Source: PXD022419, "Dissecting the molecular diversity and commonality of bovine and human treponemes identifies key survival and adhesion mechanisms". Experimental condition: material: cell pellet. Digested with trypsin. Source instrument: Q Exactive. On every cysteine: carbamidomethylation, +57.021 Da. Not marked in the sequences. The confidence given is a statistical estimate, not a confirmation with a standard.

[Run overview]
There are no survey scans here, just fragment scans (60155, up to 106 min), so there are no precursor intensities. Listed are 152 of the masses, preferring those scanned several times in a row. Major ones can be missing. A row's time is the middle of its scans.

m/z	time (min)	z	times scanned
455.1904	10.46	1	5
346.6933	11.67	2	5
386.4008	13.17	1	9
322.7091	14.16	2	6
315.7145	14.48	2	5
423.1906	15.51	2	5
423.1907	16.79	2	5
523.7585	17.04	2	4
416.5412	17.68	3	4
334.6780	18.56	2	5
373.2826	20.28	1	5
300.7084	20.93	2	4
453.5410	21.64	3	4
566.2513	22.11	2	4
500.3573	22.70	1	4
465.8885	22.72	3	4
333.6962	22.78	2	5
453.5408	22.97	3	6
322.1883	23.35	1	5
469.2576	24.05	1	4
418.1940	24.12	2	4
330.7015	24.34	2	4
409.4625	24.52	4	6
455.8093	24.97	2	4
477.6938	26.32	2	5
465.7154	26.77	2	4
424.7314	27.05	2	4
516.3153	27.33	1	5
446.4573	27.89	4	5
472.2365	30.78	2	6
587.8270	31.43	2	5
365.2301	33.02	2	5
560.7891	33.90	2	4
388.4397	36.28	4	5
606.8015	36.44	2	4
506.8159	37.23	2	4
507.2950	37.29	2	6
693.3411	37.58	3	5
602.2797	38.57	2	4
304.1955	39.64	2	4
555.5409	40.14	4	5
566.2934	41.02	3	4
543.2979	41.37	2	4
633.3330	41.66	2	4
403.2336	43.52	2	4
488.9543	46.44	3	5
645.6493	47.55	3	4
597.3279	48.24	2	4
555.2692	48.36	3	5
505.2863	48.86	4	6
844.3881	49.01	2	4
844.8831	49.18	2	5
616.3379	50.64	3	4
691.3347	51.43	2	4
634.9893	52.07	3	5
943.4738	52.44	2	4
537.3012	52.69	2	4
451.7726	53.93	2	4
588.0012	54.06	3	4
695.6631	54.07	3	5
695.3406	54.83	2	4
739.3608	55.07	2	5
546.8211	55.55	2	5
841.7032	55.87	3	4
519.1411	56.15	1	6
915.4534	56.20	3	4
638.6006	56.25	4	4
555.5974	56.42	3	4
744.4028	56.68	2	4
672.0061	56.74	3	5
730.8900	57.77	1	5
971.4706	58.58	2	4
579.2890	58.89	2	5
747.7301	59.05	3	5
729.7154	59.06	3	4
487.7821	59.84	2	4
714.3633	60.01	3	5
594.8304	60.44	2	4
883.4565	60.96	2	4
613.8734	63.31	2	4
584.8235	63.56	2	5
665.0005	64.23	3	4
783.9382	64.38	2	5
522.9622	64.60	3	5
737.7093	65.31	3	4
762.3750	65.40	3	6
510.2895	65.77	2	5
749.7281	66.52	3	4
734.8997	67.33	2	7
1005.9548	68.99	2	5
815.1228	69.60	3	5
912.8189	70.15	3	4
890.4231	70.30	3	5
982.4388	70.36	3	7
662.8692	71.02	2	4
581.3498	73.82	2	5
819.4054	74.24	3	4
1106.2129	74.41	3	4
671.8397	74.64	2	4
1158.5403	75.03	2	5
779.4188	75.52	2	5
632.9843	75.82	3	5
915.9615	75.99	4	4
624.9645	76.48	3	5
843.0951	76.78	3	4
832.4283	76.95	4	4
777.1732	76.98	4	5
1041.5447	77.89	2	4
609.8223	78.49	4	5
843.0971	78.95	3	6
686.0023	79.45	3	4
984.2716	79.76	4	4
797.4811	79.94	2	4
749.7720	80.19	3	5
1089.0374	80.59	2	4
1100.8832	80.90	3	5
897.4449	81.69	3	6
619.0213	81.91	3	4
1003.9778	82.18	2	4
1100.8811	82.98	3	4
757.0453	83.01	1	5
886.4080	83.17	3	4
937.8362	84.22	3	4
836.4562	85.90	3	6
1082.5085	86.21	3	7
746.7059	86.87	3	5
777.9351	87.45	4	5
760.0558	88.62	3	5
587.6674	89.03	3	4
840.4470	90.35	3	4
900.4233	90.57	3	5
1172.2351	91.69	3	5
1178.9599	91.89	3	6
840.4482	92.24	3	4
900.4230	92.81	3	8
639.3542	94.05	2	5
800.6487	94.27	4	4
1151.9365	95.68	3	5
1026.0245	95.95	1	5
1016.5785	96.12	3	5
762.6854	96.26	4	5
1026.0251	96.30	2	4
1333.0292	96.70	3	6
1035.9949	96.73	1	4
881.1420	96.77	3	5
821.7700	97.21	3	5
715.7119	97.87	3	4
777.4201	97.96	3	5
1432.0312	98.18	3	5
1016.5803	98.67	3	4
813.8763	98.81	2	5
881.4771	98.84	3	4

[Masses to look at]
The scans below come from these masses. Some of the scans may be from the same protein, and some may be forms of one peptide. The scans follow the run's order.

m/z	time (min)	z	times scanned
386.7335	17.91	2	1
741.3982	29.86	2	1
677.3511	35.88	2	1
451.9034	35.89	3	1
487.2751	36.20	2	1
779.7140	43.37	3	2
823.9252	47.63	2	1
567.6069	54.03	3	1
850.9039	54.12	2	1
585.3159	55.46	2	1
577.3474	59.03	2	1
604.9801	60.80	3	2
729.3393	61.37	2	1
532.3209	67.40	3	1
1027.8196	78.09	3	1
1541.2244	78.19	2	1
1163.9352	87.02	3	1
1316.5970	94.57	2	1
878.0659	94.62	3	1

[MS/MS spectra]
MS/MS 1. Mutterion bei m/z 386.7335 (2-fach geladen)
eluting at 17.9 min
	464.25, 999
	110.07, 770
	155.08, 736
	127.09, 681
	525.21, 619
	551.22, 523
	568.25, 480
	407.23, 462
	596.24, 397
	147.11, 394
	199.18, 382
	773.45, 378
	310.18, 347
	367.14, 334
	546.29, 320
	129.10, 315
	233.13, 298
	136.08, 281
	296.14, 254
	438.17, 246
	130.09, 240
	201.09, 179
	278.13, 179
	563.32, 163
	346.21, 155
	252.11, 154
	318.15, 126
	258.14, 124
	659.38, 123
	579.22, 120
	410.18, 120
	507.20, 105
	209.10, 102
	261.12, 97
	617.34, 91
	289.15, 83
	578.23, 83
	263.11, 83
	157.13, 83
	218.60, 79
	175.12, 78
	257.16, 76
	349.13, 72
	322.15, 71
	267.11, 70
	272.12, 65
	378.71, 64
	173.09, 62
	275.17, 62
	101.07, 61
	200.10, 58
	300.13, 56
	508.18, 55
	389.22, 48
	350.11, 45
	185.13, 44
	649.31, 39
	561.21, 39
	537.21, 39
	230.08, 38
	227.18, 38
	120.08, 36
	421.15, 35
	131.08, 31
Sequence: IIAEAQK, 90%
What each peak is: 101.07 imm(Q), 129.10 y1-H2O, 130.09 y1-NH3, 147.11 y1, 199.18 a2, 227.18 b2, 257.16 y2-H2O, 258.14 y2-NH3, 275.17 y2, 346.21 y3, 546.29 y5, 659.38 y6
Probable co-eluting peptide: SAHNDAVGPYK (3+), giving 296.14 b3, 310.18 y2, 407.23 y3, 410.18 b4, 464.25 y4, 525.21 b5, 563.32 y5, 596.24 b6

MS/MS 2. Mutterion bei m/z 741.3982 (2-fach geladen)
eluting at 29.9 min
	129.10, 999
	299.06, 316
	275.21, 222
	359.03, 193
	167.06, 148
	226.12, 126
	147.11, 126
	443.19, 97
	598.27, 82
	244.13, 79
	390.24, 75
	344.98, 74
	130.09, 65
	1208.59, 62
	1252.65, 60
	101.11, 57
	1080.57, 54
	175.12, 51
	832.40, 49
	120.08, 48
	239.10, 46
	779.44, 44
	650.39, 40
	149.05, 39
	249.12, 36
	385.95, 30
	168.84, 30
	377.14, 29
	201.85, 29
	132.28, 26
Sequence: KTGDTSIEFIDKK, 99%
What each peak is: 101.11 a1, 120.08 imm(F), 129.10 y1-H2O, 130.09 y1-NH3, 147.11 y1, 275.21 y2, 390.24 y3, 650.39 y5, 779.44 y6, 832.40 b8, 1080.57 y9, 1252.65 y11

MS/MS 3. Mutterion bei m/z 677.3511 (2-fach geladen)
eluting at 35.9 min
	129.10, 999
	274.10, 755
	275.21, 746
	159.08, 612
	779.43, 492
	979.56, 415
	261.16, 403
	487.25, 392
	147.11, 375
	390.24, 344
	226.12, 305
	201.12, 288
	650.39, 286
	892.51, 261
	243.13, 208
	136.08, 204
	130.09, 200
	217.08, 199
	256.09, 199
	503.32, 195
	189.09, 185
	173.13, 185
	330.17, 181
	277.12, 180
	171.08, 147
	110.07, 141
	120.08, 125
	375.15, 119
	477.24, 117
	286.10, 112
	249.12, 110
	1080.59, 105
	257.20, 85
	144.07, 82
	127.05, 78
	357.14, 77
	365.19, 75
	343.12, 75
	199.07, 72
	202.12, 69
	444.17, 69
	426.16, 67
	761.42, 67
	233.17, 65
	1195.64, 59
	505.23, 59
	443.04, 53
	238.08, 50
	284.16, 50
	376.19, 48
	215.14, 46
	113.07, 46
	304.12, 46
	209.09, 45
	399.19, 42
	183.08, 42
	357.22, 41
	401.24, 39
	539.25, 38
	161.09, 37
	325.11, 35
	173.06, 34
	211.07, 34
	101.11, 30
Relative to scan 2, this peptide measures about 128.09 Da lighter. Shared peaks include scan 2's y1, y2, y3, y5, y6 and y9.
Sequence: TGDTSIEFIDKK, 99%
What each peak is: 101.11 imm(K), 120.08 imm(F), 129.10 y1-H2O, 130.09 y1-NH3, 147.11 y1, 159.08 b2, 161.09 TS-CO internal, 171.08 TS-H2O internal, 173.06 GD internal, 173.13 SI-CO internal, 189.09 TS internal, 199.07 DT-H2O internal, 201.12 SI internal, 215.14 IE-CO internal, 217.08 DT internal, 243.13 IE internal, 249.12 EF-CO internal, 256.09 b3-H2O, 257.20 y2-H2O, 274.10 b3, 275.21 y2, 277.12 EF internal, 286.10 DTS-H2O internal, 304.12 DTS internal, 330.17 SIE internal, 357.14 b4-H2O, 357.22 IDK internal, 375.15 b4, 376.19 FID internal, 390.24 y3, 444.17 b5-H2O, 477.24 SIEF internal, 503.32 y4, 505.23 EFID internal, 650.39 y5, 761.42 y6-H2O, 779.43 y6, 892.51 y7, 979.56 y8, 1080.59 y9, 1195.64 y10

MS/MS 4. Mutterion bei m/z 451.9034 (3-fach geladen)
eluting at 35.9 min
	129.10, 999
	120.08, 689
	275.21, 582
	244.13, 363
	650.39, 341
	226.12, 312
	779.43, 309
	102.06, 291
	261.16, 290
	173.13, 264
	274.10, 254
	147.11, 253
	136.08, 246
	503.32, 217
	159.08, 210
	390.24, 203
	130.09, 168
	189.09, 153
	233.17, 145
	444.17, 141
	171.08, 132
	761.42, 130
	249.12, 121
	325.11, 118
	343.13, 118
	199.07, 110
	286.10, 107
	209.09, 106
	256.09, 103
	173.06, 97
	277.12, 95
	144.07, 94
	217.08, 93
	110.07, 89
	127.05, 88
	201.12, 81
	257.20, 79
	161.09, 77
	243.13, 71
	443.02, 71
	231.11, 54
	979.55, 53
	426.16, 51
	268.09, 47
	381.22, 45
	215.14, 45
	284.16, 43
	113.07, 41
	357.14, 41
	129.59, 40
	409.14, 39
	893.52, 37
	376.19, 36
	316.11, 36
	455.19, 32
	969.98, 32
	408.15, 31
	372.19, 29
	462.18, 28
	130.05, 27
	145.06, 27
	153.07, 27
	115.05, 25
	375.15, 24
Same neutral mass as scan 3, at another charge and at about the same time. Recurring here: that scan's b4, y1, y2, y3, y4, y5, y6 and y8.
Sequence: TGDTSIEFIDKK, 99%
What each peak is: 102.06 imm(E), 120.08 imm(F), 129.10 y1-H2O, 129.59 y2-NH3 2+, 130.09 y1-NH3, 145.06 GD-CO internal, 147.11 y1, 159.08 b2, 161.09 TS-CO internal, 171.08 TS-H2O internal, 173.06 GD internal, 173.13 SI-CO internal, 189.09 TS internal, 199.07 DT-H2O internal, 201.12 SI internal, 215.14 IE-CO internal, 217.08 DT internal, 233.17 FI-CO internal, 243.13 IE internal, 244.13 DK internal, 249.12 EF-CO internal, 256.09 b3-H2O, 257.20 y2-H2O, 261.16 FI internal, 274.10 b3, 275.21 y2, 277.12 EF internal, 357.14 b4-H2O, 375.15 b4, 376.19 FID internal, 381.22 y6-H2O 2+, 390.24 y3, 444.17 b5-H2O, 462.18 b5, 503.32 y4, 650.39 y5, 761.42 y6-H2O, 779.43 y6, 979.55 y8

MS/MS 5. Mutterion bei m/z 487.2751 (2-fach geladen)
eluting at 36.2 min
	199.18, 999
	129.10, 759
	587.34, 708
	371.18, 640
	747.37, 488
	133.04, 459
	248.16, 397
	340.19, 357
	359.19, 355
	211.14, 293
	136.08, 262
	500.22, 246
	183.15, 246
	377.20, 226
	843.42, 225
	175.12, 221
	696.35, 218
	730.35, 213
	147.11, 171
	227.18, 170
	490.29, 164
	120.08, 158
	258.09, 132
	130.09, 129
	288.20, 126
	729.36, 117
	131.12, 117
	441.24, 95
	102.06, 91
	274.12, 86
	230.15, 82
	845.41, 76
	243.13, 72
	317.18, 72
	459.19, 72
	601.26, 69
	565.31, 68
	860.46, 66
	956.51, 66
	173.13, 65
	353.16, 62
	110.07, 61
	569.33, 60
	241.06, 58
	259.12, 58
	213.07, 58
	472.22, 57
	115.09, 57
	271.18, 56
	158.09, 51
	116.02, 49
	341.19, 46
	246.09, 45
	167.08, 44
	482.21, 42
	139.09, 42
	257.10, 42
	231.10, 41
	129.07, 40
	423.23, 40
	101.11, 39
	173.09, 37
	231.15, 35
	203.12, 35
Sequence: IICPLETK, 99%
What each peak is: 101.11 imm(K), 102.06 imm(E), 129.10 y1-H2O, 130.09 y1-NH3, 133.04 imm(C(cam)), 147.11 y1, 183.15 PL-CO internal, 199.18 a2, 211.14 PL internal, 227.18 b2, 230.15 y2-H2O, 231.10 ET internal, 243.13 LE internal, 248.16 y2, 258.09 CP internal, 274.12 IC internal, 340.19 PLE internal, 359.19 y3-H2O, 371.18 ICP internal, 377.20 y3, 441.24 PLET internal, 490.29 y4, 500.22 CPLE internal, 569.33 y5-H2O, 587.34 y5, 729.36 y6-H2O, 730.35 y6-NH3, 747.37 y6, 860.46 y7

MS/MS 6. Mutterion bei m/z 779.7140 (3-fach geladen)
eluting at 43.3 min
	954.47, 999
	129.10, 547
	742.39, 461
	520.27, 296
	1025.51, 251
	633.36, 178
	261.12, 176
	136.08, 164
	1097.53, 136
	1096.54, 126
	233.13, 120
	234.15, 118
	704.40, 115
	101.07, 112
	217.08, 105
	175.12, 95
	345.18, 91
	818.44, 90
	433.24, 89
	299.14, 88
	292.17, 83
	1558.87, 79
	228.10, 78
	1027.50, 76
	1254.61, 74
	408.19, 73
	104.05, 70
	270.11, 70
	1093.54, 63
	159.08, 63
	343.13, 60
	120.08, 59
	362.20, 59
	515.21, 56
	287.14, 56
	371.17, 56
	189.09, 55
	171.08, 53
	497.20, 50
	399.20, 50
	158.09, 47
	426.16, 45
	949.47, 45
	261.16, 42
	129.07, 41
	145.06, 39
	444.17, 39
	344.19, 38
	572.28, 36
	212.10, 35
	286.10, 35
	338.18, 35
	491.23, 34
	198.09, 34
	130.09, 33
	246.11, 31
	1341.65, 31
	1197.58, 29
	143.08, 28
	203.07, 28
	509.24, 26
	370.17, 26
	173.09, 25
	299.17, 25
Sequence: YKPYFTTGSAQGSMNAISAQSK, 90%
What each peak is: 101.07 imm(Q), 104.05 imm(M), 120.08 imm(F), 129.10 y1-H2O, 130.09 y1-NH3, 136.08 imm(Y), 173.09 y3-NH3 2+, 228.10 TGS-H2O internal, 234.15 y2, 246.11 TGS internal, 287.14 SAQ internal, 292.17 b2, 299.17 NAI internal, 344.19 y3-H2O, 345.18 y3-NH3, 362.20 y3, 408.19 PYF internal, 433.24 y4, 509.24 PYFT internal, 520.27 y5, 633.36 y6, 704.40 y7, 818.44 y8, 949.47 y9, 1027.50 b9-H2O, 1093.54 y11
Probable co-eluting peptide: TDSGTAAPDGLYAYR (2+), giving 175.12 y1, 217.08 b2, 338.18 y2, 572.28 y4, 742.39 y6, 954.47 y8, 1025.51 y9, 1096.54 y10, 1254.61 y12, 1341.65 y13

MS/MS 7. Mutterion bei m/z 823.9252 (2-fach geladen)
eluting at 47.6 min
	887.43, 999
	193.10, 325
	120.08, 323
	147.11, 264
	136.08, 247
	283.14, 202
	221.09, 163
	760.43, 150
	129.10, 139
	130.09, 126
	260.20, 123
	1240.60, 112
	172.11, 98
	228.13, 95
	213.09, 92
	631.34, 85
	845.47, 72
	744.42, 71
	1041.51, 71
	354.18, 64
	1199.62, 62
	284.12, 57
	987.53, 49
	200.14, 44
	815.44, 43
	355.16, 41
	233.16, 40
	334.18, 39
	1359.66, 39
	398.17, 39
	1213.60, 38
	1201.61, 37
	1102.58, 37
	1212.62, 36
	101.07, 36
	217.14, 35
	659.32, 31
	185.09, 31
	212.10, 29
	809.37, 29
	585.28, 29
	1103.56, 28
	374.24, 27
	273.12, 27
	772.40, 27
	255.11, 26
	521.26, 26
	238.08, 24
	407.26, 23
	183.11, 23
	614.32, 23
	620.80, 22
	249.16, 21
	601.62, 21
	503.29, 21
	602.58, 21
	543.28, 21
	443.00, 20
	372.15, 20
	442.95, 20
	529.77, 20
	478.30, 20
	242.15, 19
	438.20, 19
Sequence: GYINPDAATLQENIK, 99%
What each peak is: 101.07 imm(Q), 129.10 y1-H2O, 130.09 y1-NH3, 136.08 imm(Y), 147.11 y1, 193.10 a2, 221.09 b2, 260.20 y2, 284.12 PDA internal, 334.18 b3, 355.16 PDAA internal, 372.15 QEN internal, 374.24 y3, 398.17 NPDA internal, 503.29 y4, 543.28 y10-NH3 2+, 614.32 y5-NH3, 631.34 y5, 744.42 y6, 845.47 y7, 987.53 y9, 1102.58 y10, 1199.62 y11

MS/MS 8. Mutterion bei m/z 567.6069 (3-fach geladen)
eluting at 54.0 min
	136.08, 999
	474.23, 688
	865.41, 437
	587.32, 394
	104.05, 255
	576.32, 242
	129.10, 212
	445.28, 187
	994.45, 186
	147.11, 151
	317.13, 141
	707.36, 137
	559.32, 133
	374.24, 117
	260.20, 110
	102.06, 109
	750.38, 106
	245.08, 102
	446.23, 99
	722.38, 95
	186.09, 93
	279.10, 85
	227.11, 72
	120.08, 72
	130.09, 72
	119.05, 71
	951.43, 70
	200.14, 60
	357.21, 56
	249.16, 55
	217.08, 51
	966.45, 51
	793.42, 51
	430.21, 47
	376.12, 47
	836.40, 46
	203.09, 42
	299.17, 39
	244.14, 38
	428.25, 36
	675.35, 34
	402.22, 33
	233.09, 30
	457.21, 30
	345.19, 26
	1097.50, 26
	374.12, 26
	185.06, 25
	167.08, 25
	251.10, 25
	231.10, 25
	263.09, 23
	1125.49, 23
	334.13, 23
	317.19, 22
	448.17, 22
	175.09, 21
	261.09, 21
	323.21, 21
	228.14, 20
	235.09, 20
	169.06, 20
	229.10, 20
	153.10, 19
Sequence: SRTEIYDEMMANLK, 99%
What each peak is: 102.06 imm(E), 104.05 imm(M), 129.10 y1-H2O, 130.09 y1-NH3, 136.08 imm(Y), 147.11 y1, 175.09 MA-CO internal, 186.09 AN internal, 200.14 NL-CO internal, 203.09 MA internal, 217.08 DE-CO internal, 227.11 b2-NH3, 228.14 NL internal, 231.10 TE internal, 233.09 EM-CO internal, 235.09 MM-CO internal, 244.14 b2, 245.08 DE internal, 251.10 YD-CO internal, 260.20 y2, 261.09 EM internal, 263.09 MM internal, 279.10 YD internal, 299.17 ANL internal, 317.13 MAN internal, 317.19 a3, 334.13 MMA internal, 345.19 b3, 357.21 y3-NH3, 374.24 y3, 376.12 DEM internal, 428.25 y4-NH3, 430.21 MANL internal, 445.28 y4, 448.17 MMAN internal, 457.21 b4-NH3, 474.23 b4, 559.32 a5, 576.32 y5, 587.32 b5, 707.36 y6, 722.38 a6, 750.38 b6, 836.40 y7, 865.41 b7, 951.43 y8, 966.45 a8, 994.45 b8, 1097.50 a9, 1125.49 b9

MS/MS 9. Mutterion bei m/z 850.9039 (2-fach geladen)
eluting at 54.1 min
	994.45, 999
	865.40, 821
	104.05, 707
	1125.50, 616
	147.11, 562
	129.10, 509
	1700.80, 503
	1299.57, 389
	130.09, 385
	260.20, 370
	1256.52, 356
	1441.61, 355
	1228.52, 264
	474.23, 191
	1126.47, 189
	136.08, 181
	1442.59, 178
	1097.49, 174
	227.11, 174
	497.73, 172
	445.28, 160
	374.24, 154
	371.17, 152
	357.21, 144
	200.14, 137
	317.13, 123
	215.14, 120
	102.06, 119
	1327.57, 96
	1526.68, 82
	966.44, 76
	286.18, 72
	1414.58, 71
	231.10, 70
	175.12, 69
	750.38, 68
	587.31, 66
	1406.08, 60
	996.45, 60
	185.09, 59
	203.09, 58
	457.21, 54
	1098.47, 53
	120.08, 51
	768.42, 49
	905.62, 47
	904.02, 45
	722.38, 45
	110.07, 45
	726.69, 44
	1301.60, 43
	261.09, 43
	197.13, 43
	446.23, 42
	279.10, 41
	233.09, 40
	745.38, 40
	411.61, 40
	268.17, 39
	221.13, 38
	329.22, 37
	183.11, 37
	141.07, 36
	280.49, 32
The same neutral mass as scan 8, at another charge and at about the same time. The peaks in common include scan 8's b6, b7, b8, b9, y1, y2, y3 and y4.
Sequence: SRTEIYDEMMANLK, 99%
What each peak is: 102.06 imm(E), 104.05 imm(M), 129.10 y1-H2O, 130.09 y1-NH3, 136.08 imm(Y), 147.11 y1, 203.09 MA internal, 227.11 b2-NH3, 231.10 TE internal, 233.09 EM-CO internal, 260.20 y2, 261.09 EM internal, 279.10 YD internal, 317.13 MAN internal, 357.21 y3-NH3, 374.24 y3, 445.28 y4, 457.21 b4-NH3, 474.23 b4, 497.73 b8 2+, 587.31 b5, 722.38 a6, 750.38 b6, 865.40 b7, 994.45 b8, 1097.49 a9, 1125.50 b9, 1256.52 b10, 1299.57 a11, 1327.57 b11, 1441.61 b12, 1700.80 p

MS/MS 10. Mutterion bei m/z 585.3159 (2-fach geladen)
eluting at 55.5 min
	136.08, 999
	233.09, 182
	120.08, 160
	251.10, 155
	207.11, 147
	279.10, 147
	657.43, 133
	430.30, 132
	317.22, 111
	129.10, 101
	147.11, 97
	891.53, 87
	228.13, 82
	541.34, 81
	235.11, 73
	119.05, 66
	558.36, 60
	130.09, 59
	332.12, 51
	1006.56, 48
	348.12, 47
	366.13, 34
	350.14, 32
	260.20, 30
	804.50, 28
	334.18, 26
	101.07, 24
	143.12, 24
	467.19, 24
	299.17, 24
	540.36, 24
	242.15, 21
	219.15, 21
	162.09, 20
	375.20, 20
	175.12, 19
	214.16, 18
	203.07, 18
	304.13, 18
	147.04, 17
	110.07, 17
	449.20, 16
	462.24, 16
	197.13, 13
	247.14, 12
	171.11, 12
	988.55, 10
Sequence: YDSFVQLGLK, 99%
What each peak is: 101.07 imm(Q), 120.08 imm(F), 129.10 y1-H2O, 130.09 y1-NH3, 136.08 imm(Y), 143.12 LG-CO internal, 147.11 y1, 171.11 LG internal, 203.07 DS internal, 207.11 SF-CO internal, 214.16 QL-CO internal, 219.15 FV-CO internal, 228.13 VQ internal, 235.11 SF internal, 242.15 QL internal, 247.14 FV internal, 251.10 a2, 260.20 y2, 279.10 b2, 299.17 QLG internal, 317.22 y3, 332.12 DSF-H2O internal, 334.18 SFV internal, 348.12 b3-H2O, 350.14 DSF internal, 366.13 b3, 375.20 FVQ internal, 430.30 y4, 449.20 DSFV internal, 462.24 SFVQ internal, 541.34 y5-NH3, 558.36 y5, 657.43 y6, 804.50 y7, 891.53 y8, 988.55 y9-H2O, 1006.56 y9

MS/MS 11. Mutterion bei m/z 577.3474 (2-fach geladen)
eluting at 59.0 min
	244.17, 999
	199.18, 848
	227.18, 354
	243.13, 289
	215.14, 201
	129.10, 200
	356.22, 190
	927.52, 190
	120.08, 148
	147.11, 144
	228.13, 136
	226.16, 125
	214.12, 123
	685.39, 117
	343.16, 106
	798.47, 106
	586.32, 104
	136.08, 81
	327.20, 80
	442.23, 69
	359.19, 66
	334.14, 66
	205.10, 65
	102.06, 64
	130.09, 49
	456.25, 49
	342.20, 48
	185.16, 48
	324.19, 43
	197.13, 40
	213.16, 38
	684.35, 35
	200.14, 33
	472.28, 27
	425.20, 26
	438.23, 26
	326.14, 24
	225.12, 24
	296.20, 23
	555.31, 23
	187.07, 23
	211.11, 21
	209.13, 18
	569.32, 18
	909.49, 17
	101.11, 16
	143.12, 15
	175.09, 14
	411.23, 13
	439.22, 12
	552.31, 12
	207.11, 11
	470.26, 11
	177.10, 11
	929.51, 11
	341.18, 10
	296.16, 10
Sequence: LLELVNLDPK, 99%
What each peak is: 101.11 imm(K), 102.06 imm(E), 129.10 y1-H2O, 130.09 y1-NH3, 147.11 y1, 185.16 LV-CO internal, 199.18 a2, 200.14 NL-CO internal, 213.16 LV internal, 214.12 VN internal, 215.14 LE-CO internal, 225.12 LE-H2O internal, 226.16 y2-H2O, 227.18 b2, 228.13 NL internal, 243.13 LE internal, 244.17 y2, 324.19 ELV-H2O internal, 327.20 LVN internal, 341.18 y3-H2O, 342.20 ELV internal, 343.16 NLD internal, 356.22 b3, 359.19 y3, 442.23 VNLD internal, 456.25 ELVN internal, 472.28 y4, 586.32 y5, 685.39 y6, 798.47 y7, 927.52 y8

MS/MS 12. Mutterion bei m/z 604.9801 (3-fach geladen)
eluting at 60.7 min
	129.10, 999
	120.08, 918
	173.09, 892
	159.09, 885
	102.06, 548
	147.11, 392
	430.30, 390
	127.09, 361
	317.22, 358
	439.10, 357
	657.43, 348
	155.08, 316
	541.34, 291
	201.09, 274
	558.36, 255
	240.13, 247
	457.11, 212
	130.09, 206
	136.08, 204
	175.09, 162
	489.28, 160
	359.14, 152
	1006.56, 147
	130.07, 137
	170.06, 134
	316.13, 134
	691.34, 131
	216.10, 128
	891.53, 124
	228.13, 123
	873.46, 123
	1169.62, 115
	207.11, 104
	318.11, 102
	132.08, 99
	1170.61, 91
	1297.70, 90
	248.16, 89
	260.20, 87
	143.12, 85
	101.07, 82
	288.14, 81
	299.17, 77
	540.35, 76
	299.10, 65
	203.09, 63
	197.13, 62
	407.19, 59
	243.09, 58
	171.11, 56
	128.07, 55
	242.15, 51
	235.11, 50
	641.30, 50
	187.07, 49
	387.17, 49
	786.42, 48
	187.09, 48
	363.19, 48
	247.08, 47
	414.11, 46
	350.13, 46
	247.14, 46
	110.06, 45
Relative to scan 10, the neutral mass is about 643.30 Da heavier. Recurring here: that scan's y1, y2, y3, y4, y5, y6, y8 and y9.
Sequence: AEWEKYDSFVQLGLK, 99%
What each peak is: 101.07 imm(Q), 102.06 imm(E), 120.08 imm(F), 129.10 y1-H2O, 130.09 y1-NH3, 136.08 imm(Y), 143.12 LG-CO internal, 147.11 y1, 159.09 imm(W), 171.11 LG internal, 173.09 a2, 201.09 b2, 207.11 SF-CO internal, 228.13 VQ internal, 235.11 SF internal, 242.15 QL internal, 247.14 FV internal, 260.20 y2, 288.14 EW-CO internal, 299.17 QLG internal, 316.13 EW internal, 317.22 y3, 350.13 DSF internal, 387.17 b3, 407.19 KYD internal, 430.30 y4, 541.34 y5-NH3, 558.36 y5, 657.43 y6, 891.53 y8, 1006.56 y9, 1169.62 y10

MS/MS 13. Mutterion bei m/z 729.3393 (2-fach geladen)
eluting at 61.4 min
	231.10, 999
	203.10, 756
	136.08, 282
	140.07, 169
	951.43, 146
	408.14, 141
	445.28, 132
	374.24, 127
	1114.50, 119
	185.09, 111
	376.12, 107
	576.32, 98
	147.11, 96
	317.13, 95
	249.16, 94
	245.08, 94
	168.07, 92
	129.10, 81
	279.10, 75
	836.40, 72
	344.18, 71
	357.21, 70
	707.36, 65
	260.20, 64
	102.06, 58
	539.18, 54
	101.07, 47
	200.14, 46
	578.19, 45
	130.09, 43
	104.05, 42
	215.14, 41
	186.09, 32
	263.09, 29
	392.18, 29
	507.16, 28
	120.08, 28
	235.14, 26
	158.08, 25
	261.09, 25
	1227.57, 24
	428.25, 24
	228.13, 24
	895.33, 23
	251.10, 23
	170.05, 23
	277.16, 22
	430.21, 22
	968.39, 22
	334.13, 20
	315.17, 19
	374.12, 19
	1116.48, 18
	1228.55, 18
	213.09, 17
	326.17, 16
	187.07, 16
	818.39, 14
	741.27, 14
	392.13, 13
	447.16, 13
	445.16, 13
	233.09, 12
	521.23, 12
Relative to scan 9, the neutral mass is about 243.13 Da lighter. The peaks in common include scan 9's y1, y2, y3 and y4. Moved by the same mass: that scan's b4 to 231.10 (b2 here), b5 to 344.18 (b3 here).
Sequence: TEIYDEMMANLK, 99%
What each peak is: 102.06 imm(E), 104.05 imm(M), 129.10 y1-H2O, 130.09 y1-NH3, 136.08 imm(Y), 147.11 y1, 186.09 AN internal, 200.14 NL-CO internal, 203.10 a2, 213.09 b2-H2O, 228.13 NL internal, 231.10 b2, 233.09 EM-CO internal, 245.08 DE internal, 249.16 IY-CO internal, 251.10 YD-CO internal, 260.20 y2, 261.09 EM internal, 263.09 MM internal, 277.16 IY internal, 279.10 YD internal, 317.13 MAN internal, 326.17 b3-H2O, 334.13 MMA internal, 344.18 b3, 357.21 y3-NH3, 374.12 EMM-H2O internal, 374.24 y3, 376.12 DEM internal, 392.13 EMM internal, 392.18 IYD internal, 408.14 YDE internal, 428.25 y4-NH3, 430.21 MANL internal, 445.28 y4, 507.16 DEMM internal, 521.23 EIYD internal, 539.18 YDEM internal, 576.32 y5, 707.36 y6, 818.39 y7-H2O, 836.40 y7, 951.43 y8, 1114.50 y9, 1227.57 y10

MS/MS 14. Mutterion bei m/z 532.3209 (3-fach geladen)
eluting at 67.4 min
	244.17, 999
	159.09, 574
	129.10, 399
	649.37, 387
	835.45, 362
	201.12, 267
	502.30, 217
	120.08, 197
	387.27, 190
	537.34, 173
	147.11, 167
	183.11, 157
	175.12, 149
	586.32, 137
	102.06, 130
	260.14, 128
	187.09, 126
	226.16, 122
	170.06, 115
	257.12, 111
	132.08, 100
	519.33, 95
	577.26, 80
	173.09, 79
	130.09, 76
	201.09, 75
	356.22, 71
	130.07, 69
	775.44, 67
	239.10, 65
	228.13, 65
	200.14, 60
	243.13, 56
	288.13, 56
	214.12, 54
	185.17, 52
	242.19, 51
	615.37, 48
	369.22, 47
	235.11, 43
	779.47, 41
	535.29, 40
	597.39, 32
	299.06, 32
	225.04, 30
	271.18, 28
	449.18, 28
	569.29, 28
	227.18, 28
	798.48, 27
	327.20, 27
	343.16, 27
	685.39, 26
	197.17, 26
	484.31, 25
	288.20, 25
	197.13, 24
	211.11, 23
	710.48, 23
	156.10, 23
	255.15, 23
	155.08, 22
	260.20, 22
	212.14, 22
Compared with scan 11, this peptide measures about 441.26 Da heavier. Recurring here: that scan's y1, y2, y5, y6 and y7.
Sequence: EALKLLELVNLDPK, 90%
What each peak is: 102.06 a1, 129.10 y1-H2O, 130.09 y1-NH3, 147.11 y1, 173.09 a2, 201.09 b2, 226.16 y2-H2O, 244.17 y2, 327.20 LVN internal, 343.16 NLD internal, 356.22 LLE internal, 484.31 KLLE internal, 537.34 b5-H2O, 569.29 y5-NH3, 586.32 y5, 685.39 y6, 779.47 b7-H2O, 798.48 y7
Probable co-eluting peptide: EVWFDVLR (2+), giving 175.12 y1, 288.20 y2, 387.27 y3, 502.30 y4, 649.37 y5, 835.45 y6

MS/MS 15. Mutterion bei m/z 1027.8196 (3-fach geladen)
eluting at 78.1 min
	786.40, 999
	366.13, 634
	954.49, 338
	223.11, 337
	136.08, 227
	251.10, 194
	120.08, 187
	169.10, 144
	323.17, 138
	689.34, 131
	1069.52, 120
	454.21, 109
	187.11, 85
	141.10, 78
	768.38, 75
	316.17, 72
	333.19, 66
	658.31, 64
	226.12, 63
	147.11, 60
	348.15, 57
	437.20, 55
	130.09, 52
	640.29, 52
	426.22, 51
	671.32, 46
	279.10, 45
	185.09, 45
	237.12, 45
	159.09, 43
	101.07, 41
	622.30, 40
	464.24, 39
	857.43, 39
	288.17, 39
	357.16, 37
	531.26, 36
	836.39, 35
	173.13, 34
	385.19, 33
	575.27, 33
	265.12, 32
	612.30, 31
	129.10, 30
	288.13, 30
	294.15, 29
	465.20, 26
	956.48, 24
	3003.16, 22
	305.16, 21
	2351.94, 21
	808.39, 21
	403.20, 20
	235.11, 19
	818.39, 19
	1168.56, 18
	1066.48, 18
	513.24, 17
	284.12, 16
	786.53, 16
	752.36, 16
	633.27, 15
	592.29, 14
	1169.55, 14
Sequence: SYDVPAFSQGTFFTTYTVDPAPPQMWK, 99%
What each peak is: 101.07 imm(Q), 120.08 imm(F), 129.10 y1-H2O, 130.09 y1-NH3, 136.08 imm(Y), 141.10 PA-CO internal, 147.11 y1, 159.09 imm(W), 169.10 PA internal, 223.11 a2, 226.12 PQ internal, 235.11 FS internal, 237.12 TY-CO internal, 251.10 b2, 265.12 TY internal, 279.10 YD internal, 284.12 DPA internal, 288.13 y4-NH3 2+, 316.17 y2-NH3, 323.17 PPQ internal, 333.19 y2, 357.16 PQM internal, 366.13 b3, 385.19 y6-NH3 2+, 403.20 PAFS internal, 437.20 a4, 454.21 PPQM internal, 464.24 y3, 465.20 b4, 531.26 PAFSQ internal, 575.27 y4-NH3, 592.29 y4, 622.30 PAPPQM internal, 640.29 PPQMW internal, 689.34 y5, 786.40 y6, 857.43 y7, 954.49 y8, 1069.52 y9

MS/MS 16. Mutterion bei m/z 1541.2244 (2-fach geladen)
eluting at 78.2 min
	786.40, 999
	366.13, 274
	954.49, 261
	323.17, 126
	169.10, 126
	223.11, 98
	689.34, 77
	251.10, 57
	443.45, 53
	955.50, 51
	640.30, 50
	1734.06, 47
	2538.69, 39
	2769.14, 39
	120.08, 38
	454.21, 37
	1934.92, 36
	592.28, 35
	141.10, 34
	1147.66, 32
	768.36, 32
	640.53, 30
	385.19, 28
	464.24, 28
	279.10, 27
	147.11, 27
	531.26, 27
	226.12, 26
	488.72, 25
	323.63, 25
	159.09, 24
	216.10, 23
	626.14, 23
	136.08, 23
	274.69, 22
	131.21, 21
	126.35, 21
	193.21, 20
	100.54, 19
Same neutral mass as scan 15, in a different charge state and at about the same time. Recurring here: that scan's b2, b3, y1, y3, y4, y5, y6 and y8.
Sequence: SYDVPAFSQGTFFTTYTVDPAPPQMWK, 90%
What each peak is: 120.08 imm(F), 136.08 imm(Y), 141.10 PA-CO internal, 147.11 y1, 159.09 imm(W), 169.10 PA internal, 216.10 SQ internal, 223.11 a2, 226.12 PQ internal, 251.10 b2, 279.10 YD internal, 323.17 PPQ internal, 366.13 b3, 454.21 PPQM internal, 464.24 y3, 531.26 PAFSQ internal, 592.28 y4, 689.34 y5, 786.40 y6, 954.49 y8

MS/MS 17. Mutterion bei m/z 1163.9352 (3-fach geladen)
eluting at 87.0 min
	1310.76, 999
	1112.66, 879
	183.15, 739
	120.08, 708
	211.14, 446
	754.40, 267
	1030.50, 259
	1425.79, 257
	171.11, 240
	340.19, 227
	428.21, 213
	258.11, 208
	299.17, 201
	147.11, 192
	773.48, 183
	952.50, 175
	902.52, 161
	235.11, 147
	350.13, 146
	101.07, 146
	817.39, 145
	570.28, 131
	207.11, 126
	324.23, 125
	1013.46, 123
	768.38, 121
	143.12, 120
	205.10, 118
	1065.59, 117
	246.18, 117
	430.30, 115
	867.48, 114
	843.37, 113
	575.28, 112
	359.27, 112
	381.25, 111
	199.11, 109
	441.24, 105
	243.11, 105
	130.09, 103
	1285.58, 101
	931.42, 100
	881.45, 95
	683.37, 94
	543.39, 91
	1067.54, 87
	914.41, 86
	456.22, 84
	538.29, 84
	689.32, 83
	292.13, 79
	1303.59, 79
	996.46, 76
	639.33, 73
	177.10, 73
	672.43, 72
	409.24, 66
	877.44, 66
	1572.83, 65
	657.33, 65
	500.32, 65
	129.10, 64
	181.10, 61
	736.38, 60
Sequence: AVQEFNQNVEGSPILGFSFDPTPIETELALVK, 99%
What each peak is: 101.07 imm(Q), 120.08 imm(F), 129.10 y1-H2O, 130.09 y1-NH3, 143.12 a2, 147.11 y1, 171.11 b2, 177.10 GF-CO internal, 181.10 PT-H2O internal, 183.15 PI-CO internal, 199.11 PT internal, 205.10 GF internal, 207.11 FS-CO internal, 211.14 PI internal, 235.11 FS internal, 243.11 NQ internal, 246.18 y2, 258.11 QE internal, 292.13 GFS internal, 299.17 b3, 324.23 PIL internal, 340.19 PIE internal, 350.13 SFD internal, 359.27 y3, 381.25 PILG internal, 409.24 PTPI internal, 428.21 b4, 430.30 y4, 441.24 TPIE internal, 456.22 NQNV internal, 538.29 PTPIE internal, 543.39 y5, 570.28 PIETE internal, 575.28 b5, 672.43 y6, 689.32 b6, 773.48 y7, 817.39 b7, 902.52 y8, 914.41 b8-NH3, 931.42 b8, 1013.46 b9-NH3, 1030.50 b9, 1112.66 y10, 1285.58 b12-H2O, 1303.59 b12, 1310.76 y12, 1425.79 y13

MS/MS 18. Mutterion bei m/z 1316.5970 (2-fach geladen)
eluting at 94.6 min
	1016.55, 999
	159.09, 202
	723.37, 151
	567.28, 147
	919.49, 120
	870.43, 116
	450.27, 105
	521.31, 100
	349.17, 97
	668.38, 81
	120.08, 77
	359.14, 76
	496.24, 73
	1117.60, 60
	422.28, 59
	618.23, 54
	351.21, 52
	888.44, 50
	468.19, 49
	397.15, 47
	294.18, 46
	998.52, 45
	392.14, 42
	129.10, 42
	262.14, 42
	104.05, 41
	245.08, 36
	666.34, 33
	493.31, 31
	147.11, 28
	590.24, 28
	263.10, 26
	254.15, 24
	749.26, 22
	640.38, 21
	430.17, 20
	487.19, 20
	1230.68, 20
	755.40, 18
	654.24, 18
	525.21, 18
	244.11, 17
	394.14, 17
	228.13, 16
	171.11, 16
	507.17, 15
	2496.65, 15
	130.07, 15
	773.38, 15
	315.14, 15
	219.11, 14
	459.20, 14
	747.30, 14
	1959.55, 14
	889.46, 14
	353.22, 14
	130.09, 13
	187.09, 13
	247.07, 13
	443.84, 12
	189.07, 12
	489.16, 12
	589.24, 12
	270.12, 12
Sequence: DGWAGMFDEFDMLTPPVGVAFSDK, 99%
What each peak is: 104.05 imm(M), 120.08 imm(F), 129.10 y1-H2O, 130.09 y1-NH3, 147.11 y1, 159.09 imm(W), 171.11 VA internal, 189.07 GM internal, 219.11 AF internal, 228.13 GVA internal, 244.11 GW internal, 245.08 DE internal, 247.07 DM internal, 254.15 PVG internal, 262.14 y2, 263.10 FD internal, 294.18 PPV internal, 315.14 GWA internal, 349.17 y3, 351.21 PPVG internal, 353.22 PVGV internal, 359.14 b3, 392.14 FDE internal, 394.14 MFD internal, 430.17 b4, 450.27 PPVGV internal, 459.20 a5, 487.19 b5, 496.24 y4, 507.17 DEFD internal, 521.31 PPVGVA internal, 567.28 y5, 590.24 a6, 618.23 b6, 666.34 y6, 723.37 y7, 919.49 y9, 998.52 y10-H2O, 1016.55 y10, 1117.60 y11, 1230.68 y12

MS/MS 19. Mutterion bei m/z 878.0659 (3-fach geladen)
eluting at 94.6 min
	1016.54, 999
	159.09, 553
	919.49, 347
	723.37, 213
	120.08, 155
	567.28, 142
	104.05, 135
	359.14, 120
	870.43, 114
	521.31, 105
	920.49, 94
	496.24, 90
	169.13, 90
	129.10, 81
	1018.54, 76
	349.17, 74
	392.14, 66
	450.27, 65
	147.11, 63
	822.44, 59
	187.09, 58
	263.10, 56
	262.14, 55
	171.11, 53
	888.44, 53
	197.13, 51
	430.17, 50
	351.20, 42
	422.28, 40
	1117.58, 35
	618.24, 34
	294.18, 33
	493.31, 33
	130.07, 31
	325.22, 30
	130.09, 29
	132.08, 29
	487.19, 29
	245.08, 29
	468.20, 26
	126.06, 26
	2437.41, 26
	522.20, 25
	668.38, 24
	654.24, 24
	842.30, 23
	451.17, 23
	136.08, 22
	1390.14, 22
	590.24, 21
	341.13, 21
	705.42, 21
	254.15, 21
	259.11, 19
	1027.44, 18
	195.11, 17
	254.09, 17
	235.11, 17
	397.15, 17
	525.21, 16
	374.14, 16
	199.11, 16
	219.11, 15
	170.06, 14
Same neutral mass as scan 18, in a different charge state and at about the same time. Recurring here: that scan's y2, y3, y4, y5, y7, y9, y10 and y11.
Sequence: DGWAGMFDEFDMLTPPVGVAFSDK, 99%
What each peak is: 104.05 imm(M), 120.08 imm(F), 129.10 y1-H2O, 130.09 y1-NH3, 147.11 y1, 159.09 imm(W), 169.13 PV-CO internal, 171.11 VA internal, 195.11 PP internal, 197.13 PV internal, 199.11 TP internal, 219.11 AF internal, 235.11 FS internal, 245.08 DE internal, 254.15 PVG internal, 262.14 y2, 263.10 FD internal, 294.18 PPV internal, 341.13 b3-H2O, 349.17 y3, 351.20 PPVG internal, 359.14 b3, 374.14 FDE-H2O internal, 392.14 FDE internal, 430.17 b4, 450.27 PPVGV internal, 451.17 GMFD internal, 487.19 b5, 496.24 y4, 521.31 PPVGVA internal, 567.28 y5, 590.24 a6, 618.24 b6, 723.37 y7, 822.44 y8, 919.49 y9, 1016.54 y10, 1117.58 y11

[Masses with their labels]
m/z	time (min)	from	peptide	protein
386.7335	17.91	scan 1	IIAEAQK	Uncharacterized protein (A0A0B7GVQ7)
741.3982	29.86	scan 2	KTGDTSIEFIDKK	Uncharacterized protein (A0A0B7GVQ7)
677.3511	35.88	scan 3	TGDTSIEFIDKK	Uncharacterized protein (A0A0B7GVQ7)
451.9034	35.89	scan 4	TGDTSIEFIDKK	Uncharacterized protein (A0A0B7GVQ7)
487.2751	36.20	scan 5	IICPLETK	Uncharacterized protein (A0A0B7GVQ7)
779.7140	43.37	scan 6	YKPYFTTGSAQGSMNAISAQSK	Uncharacterized protein (A0A0B7GVQ7)
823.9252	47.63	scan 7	GYINPDAATLQENIK	Uncharacterized protein (A0A0B7GVQ7)
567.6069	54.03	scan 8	SRTEIYDEMMANLK	Uncharacterized protein (A0A0B7GVQ7)
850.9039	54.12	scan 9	SRTEIYDEMMANLK	Uncharacterized protein (A0A0B7GVQ7)
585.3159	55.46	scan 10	YDSFVQLGLK	Uncharacterized protein (A0A0B7GVQ7)
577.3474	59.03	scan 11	LLELVNLDPK	Uncharacterized protein (A0A0B7GVQ7)
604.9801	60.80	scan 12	AEWEKYDSFVQLGLK	Uncharacterized protein (A0A0B7GVQ7)
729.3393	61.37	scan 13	TEIYDEMMANLK	Uncharacterized protein (A0A0B7GVQ7)
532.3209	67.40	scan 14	EALKLLELVNLDPK	Uncharacterized protein (A0A0B7GVQ7)
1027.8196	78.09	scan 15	SYDVPAFSQGTFFTTYTVDPAPPQMWK	Uncharacterized protein (A0A0B7GVQ7)
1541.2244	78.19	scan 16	SYDVPAFSQGTFFTTYTVDPAPPQMWK	Uncharacterized protein (A0A0B7GVQ7)
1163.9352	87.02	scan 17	AVQEFNQNVEGSPILGFSFDPTPIETELALVK	Uncharacterized protein (A0A0B7GVQ7)
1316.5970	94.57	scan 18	DGWAGMFDEFDMLTPPVGVAFSDK	Uncharacterized protein (A0A0B7GVQ7)
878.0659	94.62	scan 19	DGWAGMFDEFDMLTPPVGVAFSDK	Uncharacterized protein (A0A0B7GVQ7)

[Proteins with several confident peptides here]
- Scans 1, 2, 3, 4, 5, 6, 7, 8, 9, 10, 11, 12, 13, 14, 15, 16, 17, 18 and 19: 15 peptides of Uncharacterized protein (TPHV1_50034, A0A0B7GVQ7, Treponema phagedenis). These scans cover residues 210-233, 237-244, 260-274, 304-325, 329-342, 358-458 and 465-471 of its 480 residues.